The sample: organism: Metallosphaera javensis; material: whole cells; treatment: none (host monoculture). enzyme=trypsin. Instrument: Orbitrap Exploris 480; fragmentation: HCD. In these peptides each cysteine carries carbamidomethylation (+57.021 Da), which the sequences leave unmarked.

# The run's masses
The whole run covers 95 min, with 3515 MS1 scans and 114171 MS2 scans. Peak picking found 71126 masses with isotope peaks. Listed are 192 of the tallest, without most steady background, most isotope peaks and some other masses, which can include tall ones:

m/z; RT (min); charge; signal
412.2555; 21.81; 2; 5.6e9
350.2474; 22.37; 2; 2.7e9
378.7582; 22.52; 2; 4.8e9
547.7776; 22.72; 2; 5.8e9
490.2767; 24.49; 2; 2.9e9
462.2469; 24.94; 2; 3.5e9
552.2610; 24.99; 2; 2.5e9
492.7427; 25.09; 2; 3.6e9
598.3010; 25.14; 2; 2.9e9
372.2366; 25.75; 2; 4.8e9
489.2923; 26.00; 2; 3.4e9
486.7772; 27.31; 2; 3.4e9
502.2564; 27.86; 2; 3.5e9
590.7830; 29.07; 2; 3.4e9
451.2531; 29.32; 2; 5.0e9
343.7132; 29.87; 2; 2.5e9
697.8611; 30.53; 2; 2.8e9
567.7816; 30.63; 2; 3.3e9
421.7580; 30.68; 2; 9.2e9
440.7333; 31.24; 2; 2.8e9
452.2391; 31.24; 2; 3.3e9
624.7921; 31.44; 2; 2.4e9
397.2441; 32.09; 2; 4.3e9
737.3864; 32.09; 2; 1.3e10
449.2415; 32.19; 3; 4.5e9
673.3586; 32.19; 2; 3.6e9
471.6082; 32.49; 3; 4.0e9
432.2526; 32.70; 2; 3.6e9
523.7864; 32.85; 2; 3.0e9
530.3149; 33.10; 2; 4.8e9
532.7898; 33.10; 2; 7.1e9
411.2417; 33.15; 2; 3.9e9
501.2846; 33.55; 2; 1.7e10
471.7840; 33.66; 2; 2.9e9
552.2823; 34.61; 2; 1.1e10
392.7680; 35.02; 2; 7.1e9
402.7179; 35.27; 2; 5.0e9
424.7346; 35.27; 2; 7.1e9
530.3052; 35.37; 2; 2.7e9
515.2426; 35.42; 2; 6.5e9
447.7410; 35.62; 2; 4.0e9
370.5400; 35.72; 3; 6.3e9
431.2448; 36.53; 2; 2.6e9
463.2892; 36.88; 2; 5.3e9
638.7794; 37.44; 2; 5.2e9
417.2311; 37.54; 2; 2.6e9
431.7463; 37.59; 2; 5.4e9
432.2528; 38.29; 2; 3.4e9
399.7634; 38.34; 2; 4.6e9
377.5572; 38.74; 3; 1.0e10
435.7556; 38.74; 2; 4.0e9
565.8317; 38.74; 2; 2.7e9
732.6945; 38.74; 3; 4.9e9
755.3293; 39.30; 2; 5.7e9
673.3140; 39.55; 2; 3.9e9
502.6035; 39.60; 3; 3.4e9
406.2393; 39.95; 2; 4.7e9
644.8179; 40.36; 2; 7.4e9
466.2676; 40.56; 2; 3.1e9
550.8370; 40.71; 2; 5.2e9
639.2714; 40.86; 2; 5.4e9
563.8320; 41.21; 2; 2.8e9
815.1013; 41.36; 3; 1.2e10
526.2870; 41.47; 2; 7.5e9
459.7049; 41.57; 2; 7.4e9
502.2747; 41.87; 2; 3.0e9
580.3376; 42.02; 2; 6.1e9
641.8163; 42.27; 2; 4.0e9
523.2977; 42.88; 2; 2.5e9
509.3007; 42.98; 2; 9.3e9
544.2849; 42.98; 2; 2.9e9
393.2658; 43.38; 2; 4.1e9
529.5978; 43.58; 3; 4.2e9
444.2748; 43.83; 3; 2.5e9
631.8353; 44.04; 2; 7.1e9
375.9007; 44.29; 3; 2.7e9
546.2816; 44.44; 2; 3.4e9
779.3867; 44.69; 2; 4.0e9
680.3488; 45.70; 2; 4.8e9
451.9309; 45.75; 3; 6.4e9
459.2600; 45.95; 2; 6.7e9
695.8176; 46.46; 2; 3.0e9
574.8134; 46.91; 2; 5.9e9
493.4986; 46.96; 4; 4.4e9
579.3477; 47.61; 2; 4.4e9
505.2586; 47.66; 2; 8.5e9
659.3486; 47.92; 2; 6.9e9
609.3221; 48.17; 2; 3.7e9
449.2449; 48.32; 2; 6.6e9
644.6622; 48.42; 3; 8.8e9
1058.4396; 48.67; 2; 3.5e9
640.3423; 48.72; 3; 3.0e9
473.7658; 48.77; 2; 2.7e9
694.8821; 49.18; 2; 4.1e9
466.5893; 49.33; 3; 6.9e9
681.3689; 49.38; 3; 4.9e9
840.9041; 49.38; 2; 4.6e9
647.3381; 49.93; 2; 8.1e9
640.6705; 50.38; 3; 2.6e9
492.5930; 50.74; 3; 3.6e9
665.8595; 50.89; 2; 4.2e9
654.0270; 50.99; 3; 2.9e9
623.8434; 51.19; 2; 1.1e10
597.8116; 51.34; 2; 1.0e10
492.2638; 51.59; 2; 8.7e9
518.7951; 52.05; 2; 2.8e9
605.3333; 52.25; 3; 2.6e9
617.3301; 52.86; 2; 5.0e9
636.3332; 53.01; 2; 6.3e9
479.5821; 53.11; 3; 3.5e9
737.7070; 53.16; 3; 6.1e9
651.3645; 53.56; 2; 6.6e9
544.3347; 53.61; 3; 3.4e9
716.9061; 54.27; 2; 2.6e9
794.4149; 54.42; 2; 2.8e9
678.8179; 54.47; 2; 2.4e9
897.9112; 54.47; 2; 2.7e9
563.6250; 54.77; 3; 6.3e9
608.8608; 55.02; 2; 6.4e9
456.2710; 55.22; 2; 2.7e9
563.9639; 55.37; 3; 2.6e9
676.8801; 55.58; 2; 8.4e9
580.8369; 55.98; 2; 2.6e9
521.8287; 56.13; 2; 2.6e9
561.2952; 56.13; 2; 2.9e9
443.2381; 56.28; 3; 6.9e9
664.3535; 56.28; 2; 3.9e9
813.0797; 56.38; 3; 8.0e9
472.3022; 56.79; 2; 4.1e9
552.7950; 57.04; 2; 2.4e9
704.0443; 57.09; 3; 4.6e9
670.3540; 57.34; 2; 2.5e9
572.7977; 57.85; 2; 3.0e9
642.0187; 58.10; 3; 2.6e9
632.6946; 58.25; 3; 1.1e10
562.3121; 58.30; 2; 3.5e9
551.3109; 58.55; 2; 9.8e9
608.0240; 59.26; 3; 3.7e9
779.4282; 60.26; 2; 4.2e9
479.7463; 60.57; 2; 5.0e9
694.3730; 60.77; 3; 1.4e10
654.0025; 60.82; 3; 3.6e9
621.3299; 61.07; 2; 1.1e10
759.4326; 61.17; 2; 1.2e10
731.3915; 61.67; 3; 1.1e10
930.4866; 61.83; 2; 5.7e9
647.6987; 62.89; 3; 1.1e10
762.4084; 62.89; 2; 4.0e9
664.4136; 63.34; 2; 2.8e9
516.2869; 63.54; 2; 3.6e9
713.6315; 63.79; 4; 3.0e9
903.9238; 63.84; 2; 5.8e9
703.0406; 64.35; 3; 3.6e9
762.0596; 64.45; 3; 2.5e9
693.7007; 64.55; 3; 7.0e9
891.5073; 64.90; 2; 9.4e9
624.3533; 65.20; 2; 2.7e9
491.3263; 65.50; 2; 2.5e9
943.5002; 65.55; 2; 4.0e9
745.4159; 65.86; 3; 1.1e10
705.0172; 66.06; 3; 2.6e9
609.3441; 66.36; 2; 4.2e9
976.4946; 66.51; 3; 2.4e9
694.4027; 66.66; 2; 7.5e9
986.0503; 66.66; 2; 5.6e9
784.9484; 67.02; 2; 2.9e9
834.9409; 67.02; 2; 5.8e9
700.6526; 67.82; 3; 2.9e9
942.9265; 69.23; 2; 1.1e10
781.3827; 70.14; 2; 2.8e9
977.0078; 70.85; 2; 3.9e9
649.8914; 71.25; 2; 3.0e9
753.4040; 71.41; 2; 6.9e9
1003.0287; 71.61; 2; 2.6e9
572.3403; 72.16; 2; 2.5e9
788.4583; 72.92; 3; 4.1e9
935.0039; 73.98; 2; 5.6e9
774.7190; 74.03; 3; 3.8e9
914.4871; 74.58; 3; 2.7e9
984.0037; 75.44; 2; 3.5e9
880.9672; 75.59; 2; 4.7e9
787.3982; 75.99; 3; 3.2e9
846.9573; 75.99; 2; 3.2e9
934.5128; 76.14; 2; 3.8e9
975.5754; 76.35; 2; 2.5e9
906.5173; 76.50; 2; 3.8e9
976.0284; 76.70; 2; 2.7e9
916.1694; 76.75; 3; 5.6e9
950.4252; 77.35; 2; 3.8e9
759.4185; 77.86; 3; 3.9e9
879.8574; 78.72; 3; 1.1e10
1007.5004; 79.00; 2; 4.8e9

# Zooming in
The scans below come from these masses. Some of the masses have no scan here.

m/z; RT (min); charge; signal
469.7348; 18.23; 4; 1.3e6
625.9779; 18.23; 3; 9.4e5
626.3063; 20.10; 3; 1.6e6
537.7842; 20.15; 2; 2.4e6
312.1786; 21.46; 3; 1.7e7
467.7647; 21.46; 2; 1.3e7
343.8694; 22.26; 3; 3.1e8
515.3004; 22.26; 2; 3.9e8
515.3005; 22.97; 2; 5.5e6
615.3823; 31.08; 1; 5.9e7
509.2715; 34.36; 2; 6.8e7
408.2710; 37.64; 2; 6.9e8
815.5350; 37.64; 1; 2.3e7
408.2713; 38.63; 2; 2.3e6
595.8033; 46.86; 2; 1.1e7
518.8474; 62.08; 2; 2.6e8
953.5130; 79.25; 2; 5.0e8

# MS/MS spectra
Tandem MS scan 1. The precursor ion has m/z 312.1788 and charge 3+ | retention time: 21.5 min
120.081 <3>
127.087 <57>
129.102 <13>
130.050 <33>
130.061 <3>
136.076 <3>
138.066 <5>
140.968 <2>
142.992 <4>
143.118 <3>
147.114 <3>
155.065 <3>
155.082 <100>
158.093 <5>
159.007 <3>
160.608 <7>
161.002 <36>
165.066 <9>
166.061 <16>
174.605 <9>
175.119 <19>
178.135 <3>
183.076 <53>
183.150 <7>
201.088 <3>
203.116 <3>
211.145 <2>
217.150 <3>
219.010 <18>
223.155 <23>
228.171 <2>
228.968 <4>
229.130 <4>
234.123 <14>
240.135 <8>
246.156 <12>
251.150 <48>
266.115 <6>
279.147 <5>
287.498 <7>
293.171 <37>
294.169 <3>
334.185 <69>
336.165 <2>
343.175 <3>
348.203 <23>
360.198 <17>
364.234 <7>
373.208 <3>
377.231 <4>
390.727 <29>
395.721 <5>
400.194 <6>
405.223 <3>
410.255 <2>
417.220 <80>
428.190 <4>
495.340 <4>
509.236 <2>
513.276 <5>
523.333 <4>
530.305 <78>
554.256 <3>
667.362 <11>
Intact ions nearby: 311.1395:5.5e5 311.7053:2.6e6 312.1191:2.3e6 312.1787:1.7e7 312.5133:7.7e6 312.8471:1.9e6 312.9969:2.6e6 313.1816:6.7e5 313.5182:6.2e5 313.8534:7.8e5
Top hit: GPLHLGNAR, probability 99%
Assigned peaks: 175.12: y1 | 246.16: y2 | 360.20: y3 | 417.22: y4 | 530.31: y5 | 667.36: y6 | 334.19: y6²⁺ | 390.73: y7²⁺ | 293.17: y8³⁺ | 155.08: b2 | 405.22: b4 | 203.12: b4²⁺ | 158.09: y1-NH3 | 229.13: y2-NH3 | 343.18: y3-NH3 | 400.19: y4-NH3 | 513.28: y5-NH3 | 127.09: a2 | 377.23: a4 | 183.15: int. PL-CO | 211.15: int. PL | 223.16: int. LH-CO | 251.15: int. LH | 348.20: int. PLH | 364.23: int. LHL

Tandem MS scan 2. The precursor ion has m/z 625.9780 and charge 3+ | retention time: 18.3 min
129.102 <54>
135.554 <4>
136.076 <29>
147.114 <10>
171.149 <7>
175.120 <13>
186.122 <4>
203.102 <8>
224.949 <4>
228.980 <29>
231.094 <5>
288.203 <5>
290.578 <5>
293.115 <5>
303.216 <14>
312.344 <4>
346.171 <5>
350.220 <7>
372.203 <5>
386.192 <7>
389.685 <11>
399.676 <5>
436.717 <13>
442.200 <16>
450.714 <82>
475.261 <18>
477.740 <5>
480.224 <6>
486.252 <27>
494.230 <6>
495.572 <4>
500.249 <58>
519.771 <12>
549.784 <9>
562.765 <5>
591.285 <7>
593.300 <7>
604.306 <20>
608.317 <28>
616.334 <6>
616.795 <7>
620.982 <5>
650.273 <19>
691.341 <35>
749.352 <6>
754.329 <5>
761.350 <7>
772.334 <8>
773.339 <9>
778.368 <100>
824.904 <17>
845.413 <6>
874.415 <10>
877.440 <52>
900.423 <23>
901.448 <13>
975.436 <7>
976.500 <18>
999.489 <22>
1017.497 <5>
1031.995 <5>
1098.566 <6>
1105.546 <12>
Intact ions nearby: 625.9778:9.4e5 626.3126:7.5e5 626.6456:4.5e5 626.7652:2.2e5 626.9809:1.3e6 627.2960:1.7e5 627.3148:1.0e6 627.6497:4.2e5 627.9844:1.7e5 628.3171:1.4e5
Top hit: KVDNHYEIVSSEGDRK, probability 50%; or KVDNHYEVISSEGDRK, probability 20%; or another sequence or form, probability 30%
The order of two neighbouring residues is in doubt.
Assigned peaks (first sequence): 147.11: y1 | 303.22: y2 | 475.26: y4 | 604.31: y5 | 691.34: y6 | 346.17: y6²⁺ | 778.37: y7 | 389.69: y7²⁺ | 877.44: y8 | 874.42: y15²⁺ | 999.49: b8 | 500.25: b8²⁺ | 1098.57: b9 | 549.78: b9²⁺ | 593.30: b10²⁺ | 129.10: y1-H2O | 761.35: y7-NH3 | 293.12: int. YE | 136.08: imm(Y)

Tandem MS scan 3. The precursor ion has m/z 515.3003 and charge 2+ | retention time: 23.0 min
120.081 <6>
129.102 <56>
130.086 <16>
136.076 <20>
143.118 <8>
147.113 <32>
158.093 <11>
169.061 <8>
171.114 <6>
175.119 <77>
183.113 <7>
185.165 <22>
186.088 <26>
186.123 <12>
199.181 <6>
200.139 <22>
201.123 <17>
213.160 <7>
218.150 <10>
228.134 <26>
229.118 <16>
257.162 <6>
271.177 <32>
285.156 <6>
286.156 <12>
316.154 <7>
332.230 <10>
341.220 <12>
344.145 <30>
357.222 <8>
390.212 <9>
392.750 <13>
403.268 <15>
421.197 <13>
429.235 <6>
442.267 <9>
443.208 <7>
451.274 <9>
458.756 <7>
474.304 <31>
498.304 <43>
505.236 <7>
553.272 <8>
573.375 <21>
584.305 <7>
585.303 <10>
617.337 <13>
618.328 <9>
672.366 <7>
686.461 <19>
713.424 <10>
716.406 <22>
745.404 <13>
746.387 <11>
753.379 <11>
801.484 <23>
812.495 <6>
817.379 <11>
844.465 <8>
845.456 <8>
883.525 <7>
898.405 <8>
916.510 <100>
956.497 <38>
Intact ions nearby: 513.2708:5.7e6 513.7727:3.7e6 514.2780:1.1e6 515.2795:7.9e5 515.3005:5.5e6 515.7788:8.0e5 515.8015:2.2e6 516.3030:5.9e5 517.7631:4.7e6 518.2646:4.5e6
Top hit: IDDIVAAGKK, probability 50%; or IDDLVAAGKK, probability 50%
I/L variants: identical fragment masses.
Assigned peaks (first sequence): 147.11: y1 | 332.23: y3 | 403.27: y4 | 474.30: y5 | 573.38: y6 | 686.46: y7 | 801.48: y8 | 916.51: y9 | 458.76: y9²⁺ | 229.12: b2 | 344.15: b3 | 129.10: y1-H2O | 130.09: y1-NH3 | 201.12: a2 | 316.15: a3 | 257.16: int. AGK

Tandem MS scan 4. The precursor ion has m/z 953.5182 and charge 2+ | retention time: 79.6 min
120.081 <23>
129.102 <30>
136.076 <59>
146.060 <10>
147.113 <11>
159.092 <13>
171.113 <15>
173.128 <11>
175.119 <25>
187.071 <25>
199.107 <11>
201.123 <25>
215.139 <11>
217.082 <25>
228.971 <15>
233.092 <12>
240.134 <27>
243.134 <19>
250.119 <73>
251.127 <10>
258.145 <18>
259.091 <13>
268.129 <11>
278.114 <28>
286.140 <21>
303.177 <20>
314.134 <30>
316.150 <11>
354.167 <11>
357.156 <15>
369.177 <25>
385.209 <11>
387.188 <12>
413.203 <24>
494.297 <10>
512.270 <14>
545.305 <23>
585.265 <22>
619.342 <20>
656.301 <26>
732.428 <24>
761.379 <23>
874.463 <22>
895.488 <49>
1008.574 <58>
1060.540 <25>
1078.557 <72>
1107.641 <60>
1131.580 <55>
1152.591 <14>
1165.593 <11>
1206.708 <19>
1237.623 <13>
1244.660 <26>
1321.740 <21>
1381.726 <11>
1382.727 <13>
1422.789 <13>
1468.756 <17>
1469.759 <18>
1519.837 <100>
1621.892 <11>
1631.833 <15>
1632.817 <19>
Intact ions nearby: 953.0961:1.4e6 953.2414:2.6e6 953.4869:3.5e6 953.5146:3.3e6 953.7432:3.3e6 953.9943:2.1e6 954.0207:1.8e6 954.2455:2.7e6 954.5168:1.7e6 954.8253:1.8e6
Top hit: EGVTPTDVVLYITETLR, probability 90%
Assigned peaks: 175.12: y1 | 619.34: y5 | 732.43: y6 | 895.49: y7 | 1008.57: y8 | 1107.64: y9 | 1206.71: y10 | 1321.74: y11 | 1422.79: y12 | 1519.84: y13 | 187.07: b2 | 286.14: b3 | 387.19: b4 | 268.13: b3-H2O | 369.18: b4-H2O | 258.15: a3 | 314.13: int. PTD | 316.15: int. TDV | 413.20: int. PTDV | 512.27: int. PTDVV | 136.08: imm(Y)
Apparently also in the isolation window: NYSEFEKLGVQLVGLSVDSIYSHIAWLTDIEQR (4+, m/z 953.24): 278.11: b2 | 303.18: y2 | 545.31: y4 | 761.38: y6 | 874.46: y7 | 1060.54: y8 | 1131.58: y9 | 1244.66: y10 | 1381.73: y11 | 1468.76: y12

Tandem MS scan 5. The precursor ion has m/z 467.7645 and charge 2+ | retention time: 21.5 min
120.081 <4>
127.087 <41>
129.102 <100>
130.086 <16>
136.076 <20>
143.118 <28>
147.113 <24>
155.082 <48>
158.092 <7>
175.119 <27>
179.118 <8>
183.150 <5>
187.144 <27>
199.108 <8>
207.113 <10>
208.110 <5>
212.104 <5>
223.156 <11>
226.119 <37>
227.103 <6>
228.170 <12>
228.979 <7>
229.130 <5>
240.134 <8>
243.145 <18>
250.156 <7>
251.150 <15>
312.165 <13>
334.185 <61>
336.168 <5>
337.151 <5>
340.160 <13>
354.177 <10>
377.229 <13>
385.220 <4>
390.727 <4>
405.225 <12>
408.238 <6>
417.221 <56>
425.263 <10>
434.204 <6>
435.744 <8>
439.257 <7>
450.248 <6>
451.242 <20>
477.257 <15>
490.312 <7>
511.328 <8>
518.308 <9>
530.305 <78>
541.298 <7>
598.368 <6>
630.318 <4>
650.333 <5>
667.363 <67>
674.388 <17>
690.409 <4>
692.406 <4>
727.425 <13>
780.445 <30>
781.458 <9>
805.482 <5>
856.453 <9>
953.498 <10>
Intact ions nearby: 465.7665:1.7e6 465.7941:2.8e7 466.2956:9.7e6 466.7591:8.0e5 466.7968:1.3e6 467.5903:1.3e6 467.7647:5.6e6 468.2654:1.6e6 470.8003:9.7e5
The same neutral mass as scan 1, at another charge and at about the same time. Recurring here: that scan's b2, b4, y1, y4, y5, y6, y6²⁺ and y7²⁺.
Top hit: GPLHLGNAR, probability 99%
Assigned peaks: 175.12: y1 | 417.22: y4 | 530.31: y5 | 667.36: y6 | 334.19: y6²⁺ | 780.45: y7 | 390.73: y7²⁺ | 439.26: y8²⁺ | 155.08: b2 | 405.23: b4 | 518.31: b5 | 158.09: y1-NH3 | 229.13: y2-NH3 | 650.33: y6-NH3 | 250.16: b3-H2O | 127.09: a2 | 377.23: a4 | 490.31: a5 | 223.16: int. LH-CO | 251.15: int. LH

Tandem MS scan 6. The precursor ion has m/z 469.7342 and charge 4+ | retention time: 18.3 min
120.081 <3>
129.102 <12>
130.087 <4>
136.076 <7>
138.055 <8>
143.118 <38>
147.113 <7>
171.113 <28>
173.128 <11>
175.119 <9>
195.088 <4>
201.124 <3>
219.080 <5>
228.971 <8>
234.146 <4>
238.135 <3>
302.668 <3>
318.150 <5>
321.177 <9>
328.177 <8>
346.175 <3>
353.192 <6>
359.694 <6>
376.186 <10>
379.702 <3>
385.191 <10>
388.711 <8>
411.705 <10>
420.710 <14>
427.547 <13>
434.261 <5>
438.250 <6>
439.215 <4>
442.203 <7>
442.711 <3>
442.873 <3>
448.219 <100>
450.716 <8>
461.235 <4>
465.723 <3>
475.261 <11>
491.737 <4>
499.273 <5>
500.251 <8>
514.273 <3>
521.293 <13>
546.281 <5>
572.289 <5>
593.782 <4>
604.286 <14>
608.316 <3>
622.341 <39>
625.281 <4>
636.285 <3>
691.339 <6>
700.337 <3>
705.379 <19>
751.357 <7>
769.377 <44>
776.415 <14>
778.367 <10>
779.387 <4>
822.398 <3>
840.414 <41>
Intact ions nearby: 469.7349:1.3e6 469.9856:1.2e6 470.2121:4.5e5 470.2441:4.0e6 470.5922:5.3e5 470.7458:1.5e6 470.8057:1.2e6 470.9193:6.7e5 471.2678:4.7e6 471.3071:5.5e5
Top hit: KVDNHYEVISSEGDRK, probability 90%
Assigned peaks: 147.11: y1 | 475.26: y4 | 238.14: y4²⁺ | 691.34: y6 | 346.18: y6²⁺ | 778.37: y7 | 129.10: y1-H2O | 130.09: y1-NH3 | 136.08: imm(Y)
Apparently also in the isolation window: VAM(ox)TSLSSK (2+, m/z 470.24): 171.11: b2 | 234.15: y2 | 318.15: b3 | 321.18: y3 | 434.26: y4 | 521.29: y5 | 622.34: y6 | 769.38: y7 | 840.41: y8

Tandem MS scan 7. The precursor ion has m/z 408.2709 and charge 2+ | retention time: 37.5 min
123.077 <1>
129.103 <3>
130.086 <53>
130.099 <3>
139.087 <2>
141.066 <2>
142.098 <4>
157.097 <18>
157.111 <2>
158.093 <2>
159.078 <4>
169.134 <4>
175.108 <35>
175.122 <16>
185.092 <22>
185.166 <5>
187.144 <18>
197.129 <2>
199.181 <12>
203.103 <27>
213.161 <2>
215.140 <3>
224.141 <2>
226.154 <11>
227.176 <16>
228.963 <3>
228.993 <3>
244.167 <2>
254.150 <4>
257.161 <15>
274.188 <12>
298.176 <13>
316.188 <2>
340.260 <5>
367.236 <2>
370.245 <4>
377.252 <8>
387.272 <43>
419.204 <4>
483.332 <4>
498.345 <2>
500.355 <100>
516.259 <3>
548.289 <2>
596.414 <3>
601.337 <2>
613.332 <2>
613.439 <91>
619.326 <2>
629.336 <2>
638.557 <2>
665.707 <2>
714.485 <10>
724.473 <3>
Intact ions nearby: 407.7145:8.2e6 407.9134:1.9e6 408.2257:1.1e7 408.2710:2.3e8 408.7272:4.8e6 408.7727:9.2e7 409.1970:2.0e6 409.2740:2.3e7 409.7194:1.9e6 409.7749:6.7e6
Top hit: TTILIVR, probability 95%
Assigned peaks: 274.19: y2 | 387.27: y3 | 500.36: y4 | 613.44: y5 | 714.49: y6 | 203.10: b2 | 316.19: b3 | 158.09: y1-NH3 | 257.16: y2-NH3 | 370.25: y3-NH3 | 483.33: y4-NH3 | 596.41: y5-NH3 | 185.09: b2-H2O | 298.18: b3-H2O | 175.11: a2 | 185.17: int. IV-CO | 187.14: int. TI-CO | 197.13: int. TI-H2O | 199.18: int. IL-CO | 213.16: int. IV | 215.14: int. TI | 227.18: int. IL | 340.26: int. ILI

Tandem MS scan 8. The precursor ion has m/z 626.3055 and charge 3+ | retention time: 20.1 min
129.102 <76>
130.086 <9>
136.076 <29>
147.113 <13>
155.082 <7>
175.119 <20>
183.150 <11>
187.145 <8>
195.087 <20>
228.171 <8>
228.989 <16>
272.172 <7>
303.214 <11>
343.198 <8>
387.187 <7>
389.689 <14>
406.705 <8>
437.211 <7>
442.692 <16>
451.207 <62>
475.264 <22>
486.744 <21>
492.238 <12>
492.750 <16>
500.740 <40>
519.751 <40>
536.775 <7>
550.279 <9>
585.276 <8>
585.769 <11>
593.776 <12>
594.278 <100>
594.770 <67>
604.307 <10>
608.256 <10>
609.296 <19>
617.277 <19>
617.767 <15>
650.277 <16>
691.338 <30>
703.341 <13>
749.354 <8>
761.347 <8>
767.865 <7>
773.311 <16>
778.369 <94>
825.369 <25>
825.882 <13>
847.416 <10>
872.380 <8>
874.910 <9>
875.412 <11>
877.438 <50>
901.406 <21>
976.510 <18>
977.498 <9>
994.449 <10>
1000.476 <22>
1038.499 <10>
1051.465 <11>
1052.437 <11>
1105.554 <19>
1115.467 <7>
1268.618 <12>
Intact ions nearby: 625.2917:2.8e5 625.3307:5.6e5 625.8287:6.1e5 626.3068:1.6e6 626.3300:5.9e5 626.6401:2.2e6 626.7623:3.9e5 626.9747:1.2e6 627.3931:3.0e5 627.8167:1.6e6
Top hit: KVDN(deam)HYEIVSSEGDRK, probability 65%; or KVDN(deam)HYEVISSEGDRK, probability 10%; or another sequence or form, probability 25%
The order of two neighbouring residues is in doubt.
Assigned peaks (first sequence): 147.11: y1 | 303.21: y2 | 475.26: y4 | 604.31: y5 | 691.34: y6 | 778.37: y7 | 389.69: y7²⁺ | 877.44: y8 | 767.87: y13²⁺ | 825.37: y14²⁺ | 874.91: y15²⁺ | 228.17: b2 | 343.20: b3 | 1000.48: b8 | 500.74: b8²⁺ | 550.28: b9²⁺ | 129.10: y1-H2O | 130.09: y1-NH3 | 761.35: y7-NH3 | 585.28: b10-NH3²⁺ | 136.08: imm(Y) | 875.41: y15²⁺+i

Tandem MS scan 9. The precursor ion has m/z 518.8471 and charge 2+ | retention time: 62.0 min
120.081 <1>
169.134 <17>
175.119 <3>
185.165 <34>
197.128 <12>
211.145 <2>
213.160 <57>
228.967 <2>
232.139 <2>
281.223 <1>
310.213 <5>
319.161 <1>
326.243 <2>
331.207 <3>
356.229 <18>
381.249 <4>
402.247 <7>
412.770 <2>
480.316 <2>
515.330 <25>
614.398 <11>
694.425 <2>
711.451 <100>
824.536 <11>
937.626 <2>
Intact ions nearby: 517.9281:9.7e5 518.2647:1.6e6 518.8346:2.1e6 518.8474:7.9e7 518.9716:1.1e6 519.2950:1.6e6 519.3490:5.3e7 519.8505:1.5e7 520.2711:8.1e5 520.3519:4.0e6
Top hit: VLIPVLAVGR, probability 99%
Assigned peaks: 175.12: y1 | 232.14: y2 | 331.21: y3 | 402.25: y4 | 515.33: y5 | 614.40: y6 | 711.45: y7 | 356.23: y7²⁺ | 824.54: y8 | 412.77: y8²⁺ | 937.63: y9 | 213.16: b2 | 326.24: b3 | 694.43: y7-NH3 | 185.17: a2 | 169.13: int. PV-CO | 197.13: int. PV | 211.15: int. IP | 310.21: int. IPV | 381.25: int. PVLA | 480.32: int. PVLAV

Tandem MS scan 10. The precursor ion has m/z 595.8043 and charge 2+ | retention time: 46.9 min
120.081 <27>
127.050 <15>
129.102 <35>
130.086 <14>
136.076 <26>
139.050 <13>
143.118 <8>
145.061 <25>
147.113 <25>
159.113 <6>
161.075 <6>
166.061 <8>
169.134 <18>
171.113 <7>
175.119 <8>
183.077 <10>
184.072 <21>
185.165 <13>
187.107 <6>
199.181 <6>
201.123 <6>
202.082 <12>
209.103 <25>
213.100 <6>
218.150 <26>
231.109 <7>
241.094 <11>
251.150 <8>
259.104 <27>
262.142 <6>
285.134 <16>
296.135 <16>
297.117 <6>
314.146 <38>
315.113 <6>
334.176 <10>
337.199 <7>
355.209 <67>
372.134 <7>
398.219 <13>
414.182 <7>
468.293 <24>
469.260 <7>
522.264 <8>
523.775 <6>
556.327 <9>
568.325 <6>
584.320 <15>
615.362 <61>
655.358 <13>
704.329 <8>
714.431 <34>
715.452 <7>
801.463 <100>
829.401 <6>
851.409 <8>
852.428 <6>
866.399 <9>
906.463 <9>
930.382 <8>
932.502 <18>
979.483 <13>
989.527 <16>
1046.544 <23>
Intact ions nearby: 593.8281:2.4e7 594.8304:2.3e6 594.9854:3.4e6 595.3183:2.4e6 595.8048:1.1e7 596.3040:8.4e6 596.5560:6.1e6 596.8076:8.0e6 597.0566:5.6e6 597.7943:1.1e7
Top hit: GSGGMSVFLHAK, probability 99%
Assigned peaks: 147.11: y1 | 218.15: y2 | 355.21: y3 | 468.29: y4 | 615.36: y5 | 714.43: y6 | 801.46: y7 | 932.50: y8 | 989.53: y9 | 1046.54: y10 | 523.78: y10²⁺ | 145.06: b2 | 202.08: b3 | 259.10: b4 | 129.10: y1-H2O | 130.09: y1-NH3 | 201.12: y2-NH3 | 337.20: y3-H2O | 127.05: b2-H2O | 184.07: b3-H2O | 241.09: b4-H2O | 372.13: b5-H2O | 231.11: a4 | 159.11: int. SV-CO | 187.11: int. SV | 209.10: int. HA | 251.15: int. LH | 334.18: int. SVF | 398.22: int. FLH | 120.08: imm(F)

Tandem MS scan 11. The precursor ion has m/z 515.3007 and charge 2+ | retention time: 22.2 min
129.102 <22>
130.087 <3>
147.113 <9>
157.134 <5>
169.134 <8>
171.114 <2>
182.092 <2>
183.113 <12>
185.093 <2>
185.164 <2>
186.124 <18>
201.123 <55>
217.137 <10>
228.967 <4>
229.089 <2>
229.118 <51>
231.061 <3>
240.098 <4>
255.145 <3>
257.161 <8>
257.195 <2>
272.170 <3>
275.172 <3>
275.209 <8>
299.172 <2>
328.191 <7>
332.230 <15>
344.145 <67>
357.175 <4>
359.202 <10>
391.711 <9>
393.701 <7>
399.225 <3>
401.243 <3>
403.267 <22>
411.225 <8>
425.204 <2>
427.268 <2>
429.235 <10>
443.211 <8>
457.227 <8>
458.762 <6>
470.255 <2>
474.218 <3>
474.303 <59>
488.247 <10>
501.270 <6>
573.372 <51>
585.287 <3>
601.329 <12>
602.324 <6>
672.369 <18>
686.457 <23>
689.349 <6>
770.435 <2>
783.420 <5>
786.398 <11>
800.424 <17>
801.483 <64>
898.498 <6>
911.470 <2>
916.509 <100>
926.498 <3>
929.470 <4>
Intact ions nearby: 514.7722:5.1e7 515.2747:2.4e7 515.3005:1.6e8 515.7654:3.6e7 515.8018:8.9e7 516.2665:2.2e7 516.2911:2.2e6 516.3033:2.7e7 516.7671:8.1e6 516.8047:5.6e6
Top hit: IDDIVAAGKK, probability 50%; or IDDLVAAGKK, probability 50%
I/L variants: identical fragment masses.
Assigned peaks (first sequence): 147.11: y1 | 275.21: y2 | 332.23: y3 | 403.27: y4 | 474.30: y5 | 573.37: y6 | 686.46: y7 | 801.48: y8 | 401.24: y8²⁺ | 916.51: y9 | 458.76: y9²⁺ | 229.12: b2 | 344.15: b3 | 457.23: b4 | 129.10: y1-H2O | 130.09: y1-NH3 | 257.20: y2-H2O | 898.50: y9-H2O | 201.12: a2 | 429.24: a4 | 171.11: int. VA | 186.12: int. GK | 231.06: int. DD | 257.16: int. AGK | 299.17: int. VAAG | 399.23: int. DIVA | 443.21: int. DDIV

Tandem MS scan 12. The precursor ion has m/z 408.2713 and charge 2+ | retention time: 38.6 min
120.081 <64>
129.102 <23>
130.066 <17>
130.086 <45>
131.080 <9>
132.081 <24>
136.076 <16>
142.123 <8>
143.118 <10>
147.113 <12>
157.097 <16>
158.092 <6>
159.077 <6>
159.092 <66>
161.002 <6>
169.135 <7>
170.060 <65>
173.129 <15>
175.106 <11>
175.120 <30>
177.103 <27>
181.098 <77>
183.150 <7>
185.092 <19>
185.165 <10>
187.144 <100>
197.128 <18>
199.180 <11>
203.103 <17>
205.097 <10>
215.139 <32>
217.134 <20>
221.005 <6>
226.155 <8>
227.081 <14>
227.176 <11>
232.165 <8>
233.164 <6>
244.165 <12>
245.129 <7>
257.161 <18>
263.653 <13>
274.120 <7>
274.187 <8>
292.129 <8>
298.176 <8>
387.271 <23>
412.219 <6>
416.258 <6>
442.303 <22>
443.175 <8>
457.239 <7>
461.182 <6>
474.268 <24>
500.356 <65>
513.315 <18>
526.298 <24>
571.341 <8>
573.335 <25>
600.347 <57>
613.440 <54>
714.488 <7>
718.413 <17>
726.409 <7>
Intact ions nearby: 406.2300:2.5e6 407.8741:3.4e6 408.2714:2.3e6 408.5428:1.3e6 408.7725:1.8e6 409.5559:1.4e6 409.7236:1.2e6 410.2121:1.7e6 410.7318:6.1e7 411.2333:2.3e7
The same precursor as scan 7. Recurring here: that scan's b2, y2, y3, y4, y5 and y6.
Top hit: TTILIVR, probability 95%
Assigned peaks: 175.12: y1 | 274.19: y2 | 387.27: y3 | 500.36: y4 | 613.44: y5 | 714.49: y6 | 203.10: b2 | 158.09: y1-NH3 | 257.16: y2-NH3 | 185.09: b2-H2O | 298.18: b3-H2O | 175.11: a2

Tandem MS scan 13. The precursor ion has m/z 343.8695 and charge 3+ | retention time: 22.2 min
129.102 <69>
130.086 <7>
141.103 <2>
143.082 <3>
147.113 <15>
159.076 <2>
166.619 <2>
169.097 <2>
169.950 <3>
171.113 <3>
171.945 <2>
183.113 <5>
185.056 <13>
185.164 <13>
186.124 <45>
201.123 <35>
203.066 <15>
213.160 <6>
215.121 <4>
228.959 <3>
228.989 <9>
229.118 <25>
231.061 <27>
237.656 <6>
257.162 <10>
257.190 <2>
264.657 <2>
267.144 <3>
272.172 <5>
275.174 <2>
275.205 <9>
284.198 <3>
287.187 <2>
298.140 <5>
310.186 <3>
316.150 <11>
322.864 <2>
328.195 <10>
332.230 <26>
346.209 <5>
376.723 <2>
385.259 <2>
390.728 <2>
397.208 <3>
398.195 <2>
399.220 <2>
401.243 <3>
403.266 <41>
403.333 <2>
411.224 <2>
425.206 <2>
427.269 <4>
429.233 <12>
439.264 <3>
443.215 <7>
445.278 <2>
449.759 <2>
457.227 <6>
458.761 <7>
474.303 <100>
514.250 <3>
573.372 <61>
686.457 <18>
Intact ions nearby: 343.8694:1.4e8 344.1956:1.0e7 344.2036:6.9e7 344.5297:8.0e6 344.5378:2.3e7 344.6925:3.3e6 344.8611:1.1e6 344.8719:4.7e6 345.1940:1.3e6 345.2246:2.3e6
Top hit: IDDIVAAGKK, probability 50%; or IDDLVAAGKK, probability 50%
I/L variants: identical fragment masses.
Assigned peaks (first sequence): 147.11: y1 | 275.21: y2 | 332.23: y3 | 166.62: y3²⁺ | 403.27: y4 | 474.30: y5 | 237.66: y5²⁺ | 573.37: y6 | 287.19: y6²⁺ | 686.46: y7 | 401.24: y8²⁺ | 458.76: y9²⁺ | 229.12: b2 | 457.23: b4 | 129.10: y1-H2O | 130.09: y1-NH3 | 449.76: y9-H2O²⁺ | 201.12: a2 | 316.15: a3 | 429.23: a4 | 143.08: int. AA | 171.11: int. VA | 185.16: int. IV-CO | 186.12: int. GK | 203.07: int. DD-CO | 213.16: int. IV | 231.06: int. DD | 257.16: int. AGK | 284.20: int. IVA | 328.20: int. AAGK | 443.22: int. DDIV

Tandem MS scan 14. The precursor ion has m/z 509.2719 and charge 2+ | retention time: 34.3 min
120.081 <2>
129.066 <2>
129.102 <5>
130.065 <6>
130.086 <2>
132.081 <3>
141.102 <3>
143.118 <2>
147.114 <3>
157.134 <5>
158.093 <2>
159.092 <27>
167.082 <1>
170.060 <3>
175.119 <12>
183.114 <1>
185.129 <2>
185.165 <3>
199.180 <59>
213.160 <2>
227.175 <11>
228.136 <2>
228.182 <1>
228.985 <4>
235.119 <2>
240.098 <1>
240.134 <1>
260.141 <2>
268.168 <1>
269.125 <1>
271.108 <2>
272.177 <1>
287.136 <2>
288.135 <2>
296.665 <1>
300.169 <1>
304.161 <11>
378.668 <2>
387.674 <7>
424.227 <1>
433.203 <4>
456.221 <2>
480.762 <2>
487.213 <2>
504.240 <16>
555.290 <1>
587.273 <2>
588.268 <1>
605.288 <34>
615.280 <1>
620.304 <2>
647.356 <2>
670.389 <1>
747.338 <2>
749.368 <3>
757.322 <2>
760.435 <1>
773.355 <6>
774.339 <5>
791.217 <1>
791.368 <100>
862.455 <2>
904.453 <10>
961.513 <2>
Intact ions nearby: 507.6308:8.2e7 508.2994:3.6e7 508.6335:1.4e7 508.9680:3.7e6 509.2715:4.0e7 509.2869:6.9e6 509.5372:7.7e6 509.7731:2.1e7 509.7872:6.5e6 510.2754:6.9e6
Top hit: IIWTAEER, probability 99%
Assigned peaks: 175.12: y1 | 304.16: y2 | 433.20: y3 | 504.24: y4 | 605.29: y5 | 791.37: y6 | 904.45: y7 | 227.18: b2 | 158.09: y1-NH3 | 287.14: y2-NH3 | 487.21: y4-NH3 | 587.27: y5-H2O | 588.27: y5-NH3 | 773.36: y6-H2O | 774.34: y6-NH3 | 387.67: y6-NH3²⁺ | 199.18: a2 | 260.14: int. WT-CO | 272.18: int. IW-CO | 288.14: int. WT | 300.17: int. IW | 159.09: imm(W)

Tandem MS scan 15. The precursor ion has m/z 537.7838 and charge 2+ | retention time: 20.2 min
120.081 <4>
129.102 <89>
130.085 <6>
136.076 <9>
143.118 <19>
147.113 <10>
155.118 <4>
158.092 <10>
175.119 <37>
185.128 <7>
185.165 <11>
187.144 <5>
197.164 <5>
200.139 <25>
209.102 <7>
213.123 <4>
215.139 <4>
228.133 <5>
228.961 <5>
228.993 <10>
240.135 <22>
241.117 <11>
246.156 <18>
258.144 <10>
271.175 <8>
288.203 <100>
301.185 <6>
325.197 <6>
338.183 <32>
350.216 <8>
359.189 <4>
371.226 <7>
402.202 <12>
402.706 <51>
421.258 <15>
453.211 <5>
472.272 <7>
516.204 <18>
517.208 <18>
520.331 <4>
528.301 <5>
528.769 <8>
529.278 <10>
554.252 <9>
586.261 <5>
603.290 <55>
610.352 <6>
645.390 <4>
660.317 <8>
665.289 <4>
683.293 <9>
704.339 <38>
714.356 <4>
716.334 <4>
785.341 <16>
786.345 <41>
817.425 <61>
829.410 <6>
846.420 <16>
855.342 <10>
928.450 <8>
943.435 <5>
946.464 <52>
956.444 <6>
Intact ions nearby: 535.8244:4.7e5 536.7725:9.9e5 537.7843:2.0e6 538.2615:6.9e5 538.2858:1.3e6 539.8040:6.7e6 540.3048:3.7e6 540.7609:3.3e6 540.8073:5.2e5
Top hit: KEITPMEAR, probability 99%
Assigned peaks: 175.12: y1 | 246.16: y2 | 603.29: y5 | 704.34: y6 | 817.43: y7 | 946.46: y8 | 258.14: b2 | 371.23: b3 | 472.27: b4 | 829.41: b7 | 158.09: y1-NH3 | 586.26: y5-NH3 | 928.45: y8-H2O | 240.14: b2-H2O | 241.12: b2-NH3

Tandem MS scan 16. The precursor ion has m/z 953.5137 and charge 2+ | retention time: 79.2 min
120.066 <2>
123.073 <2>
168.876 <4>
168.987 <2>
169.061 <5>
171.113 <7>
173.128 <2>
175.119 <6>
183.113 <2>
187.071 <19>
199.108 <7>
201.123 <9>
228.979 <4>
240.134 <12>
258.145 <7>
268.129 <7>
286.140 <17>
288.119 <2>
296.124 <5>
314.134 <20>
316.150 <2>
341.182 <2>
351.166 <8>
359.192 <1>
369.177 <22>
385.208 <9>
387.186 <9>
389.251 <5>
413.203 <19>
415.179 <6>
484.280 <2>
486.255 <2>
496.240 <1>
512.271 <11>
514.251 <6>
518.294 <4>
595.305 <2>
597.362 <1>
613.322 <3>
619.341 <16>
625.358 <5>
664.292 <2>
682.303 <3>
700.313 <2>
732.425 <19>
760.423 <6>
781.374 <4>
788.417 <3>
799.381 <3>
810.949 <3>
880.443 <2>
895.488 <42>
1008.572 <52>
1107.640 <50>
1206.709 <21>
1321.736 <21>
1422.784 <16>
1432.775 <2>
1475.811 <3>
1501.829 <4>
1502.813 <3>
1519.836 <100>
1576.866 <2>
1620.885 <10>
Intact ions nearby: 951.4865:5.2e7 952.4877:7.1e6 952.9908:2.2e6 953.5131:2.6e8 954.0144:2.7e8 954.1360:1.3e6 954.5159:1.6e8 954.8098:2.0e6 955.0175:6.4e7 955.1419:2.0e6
Same precursor as scan 4 and at about the same time. Shared peaks include scan 4's y6, y7, y8, y9, y10, y11, y12 and y13.
Top hit: EGVTPTDVVLYITETLR, probability 99%
Assigned peaks: 175.12: y1 | 389.25: y3 | 518.29: y4 | 619.34: y5 | 732.43: y6 | 895.49: y7 | 1008.57: y8 | 1107.64: y9 | 1206.71: y10 | 1321.74: y11 | 1422.78: y12 | 1519.84: y13 | 760.42: y13²⁺ | 1620.89: y14 | 810.95: y14²⁺ | 187.07: b2 | 286.14: b3 | 387.19: b4 | 700.31: b7 | 799.38: b8 | 1501.83: y13-H2O | 1502.81: y13-NH3 | 169.06: b2-H2O | 268.13: b3-H2O | 369.18: b4-H2O | 682.30: b7-H2O | 781.37: b8-H2O | 880.44: b9-H2O | 258.15: a3 | 359.19: a4 | 171.11: int. TP-CO | 173.13: int. VT-CO | 183.11: int. VT-H2O | 199.11: int. TP | 201.12: int. VT | 296.12: int. PTD-H2O | 314.13: int. PTD | 316.15: int. TDV | 413.20: int. PTDV | 415.18: int. TPTD | 512.27: int. PTDVV | 625.36: int. PTDVVL

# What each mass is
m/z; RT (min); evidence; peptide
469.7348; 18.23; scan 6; KVDNHYEVISSEGDRK
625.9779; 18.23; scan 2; KVDNHYEIVSSEGDRK (uncertain)
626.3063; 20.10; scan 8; KVDN(deam)HYEIVSSEGDRK (uncertain)
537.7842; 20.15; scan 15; KEITPMEAR
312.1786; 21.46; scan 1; GPLHLGNAR
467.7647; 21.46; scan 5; GPLHLGNAR
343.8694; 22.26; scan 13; IDDIVAAGKK (I or L uncertain)
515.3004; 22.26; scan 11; IDDIVAAGKK (I or L uncertain)
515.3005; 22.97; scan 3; IDDIVAAGKK (I or L uncertain)
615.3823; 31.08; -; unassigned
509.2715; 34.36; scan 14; IIWTAEER
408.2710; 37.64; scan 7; TTILIVR
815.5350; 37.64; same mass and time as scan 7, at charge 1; TTILIVR
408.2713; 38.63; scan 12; TTILIVR
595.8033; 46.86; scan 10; GSGGMSVFLHAK
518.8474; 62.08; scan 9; VLIPVLAVGR
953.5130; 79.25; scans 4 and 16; EGVTPTDVVLYITETLR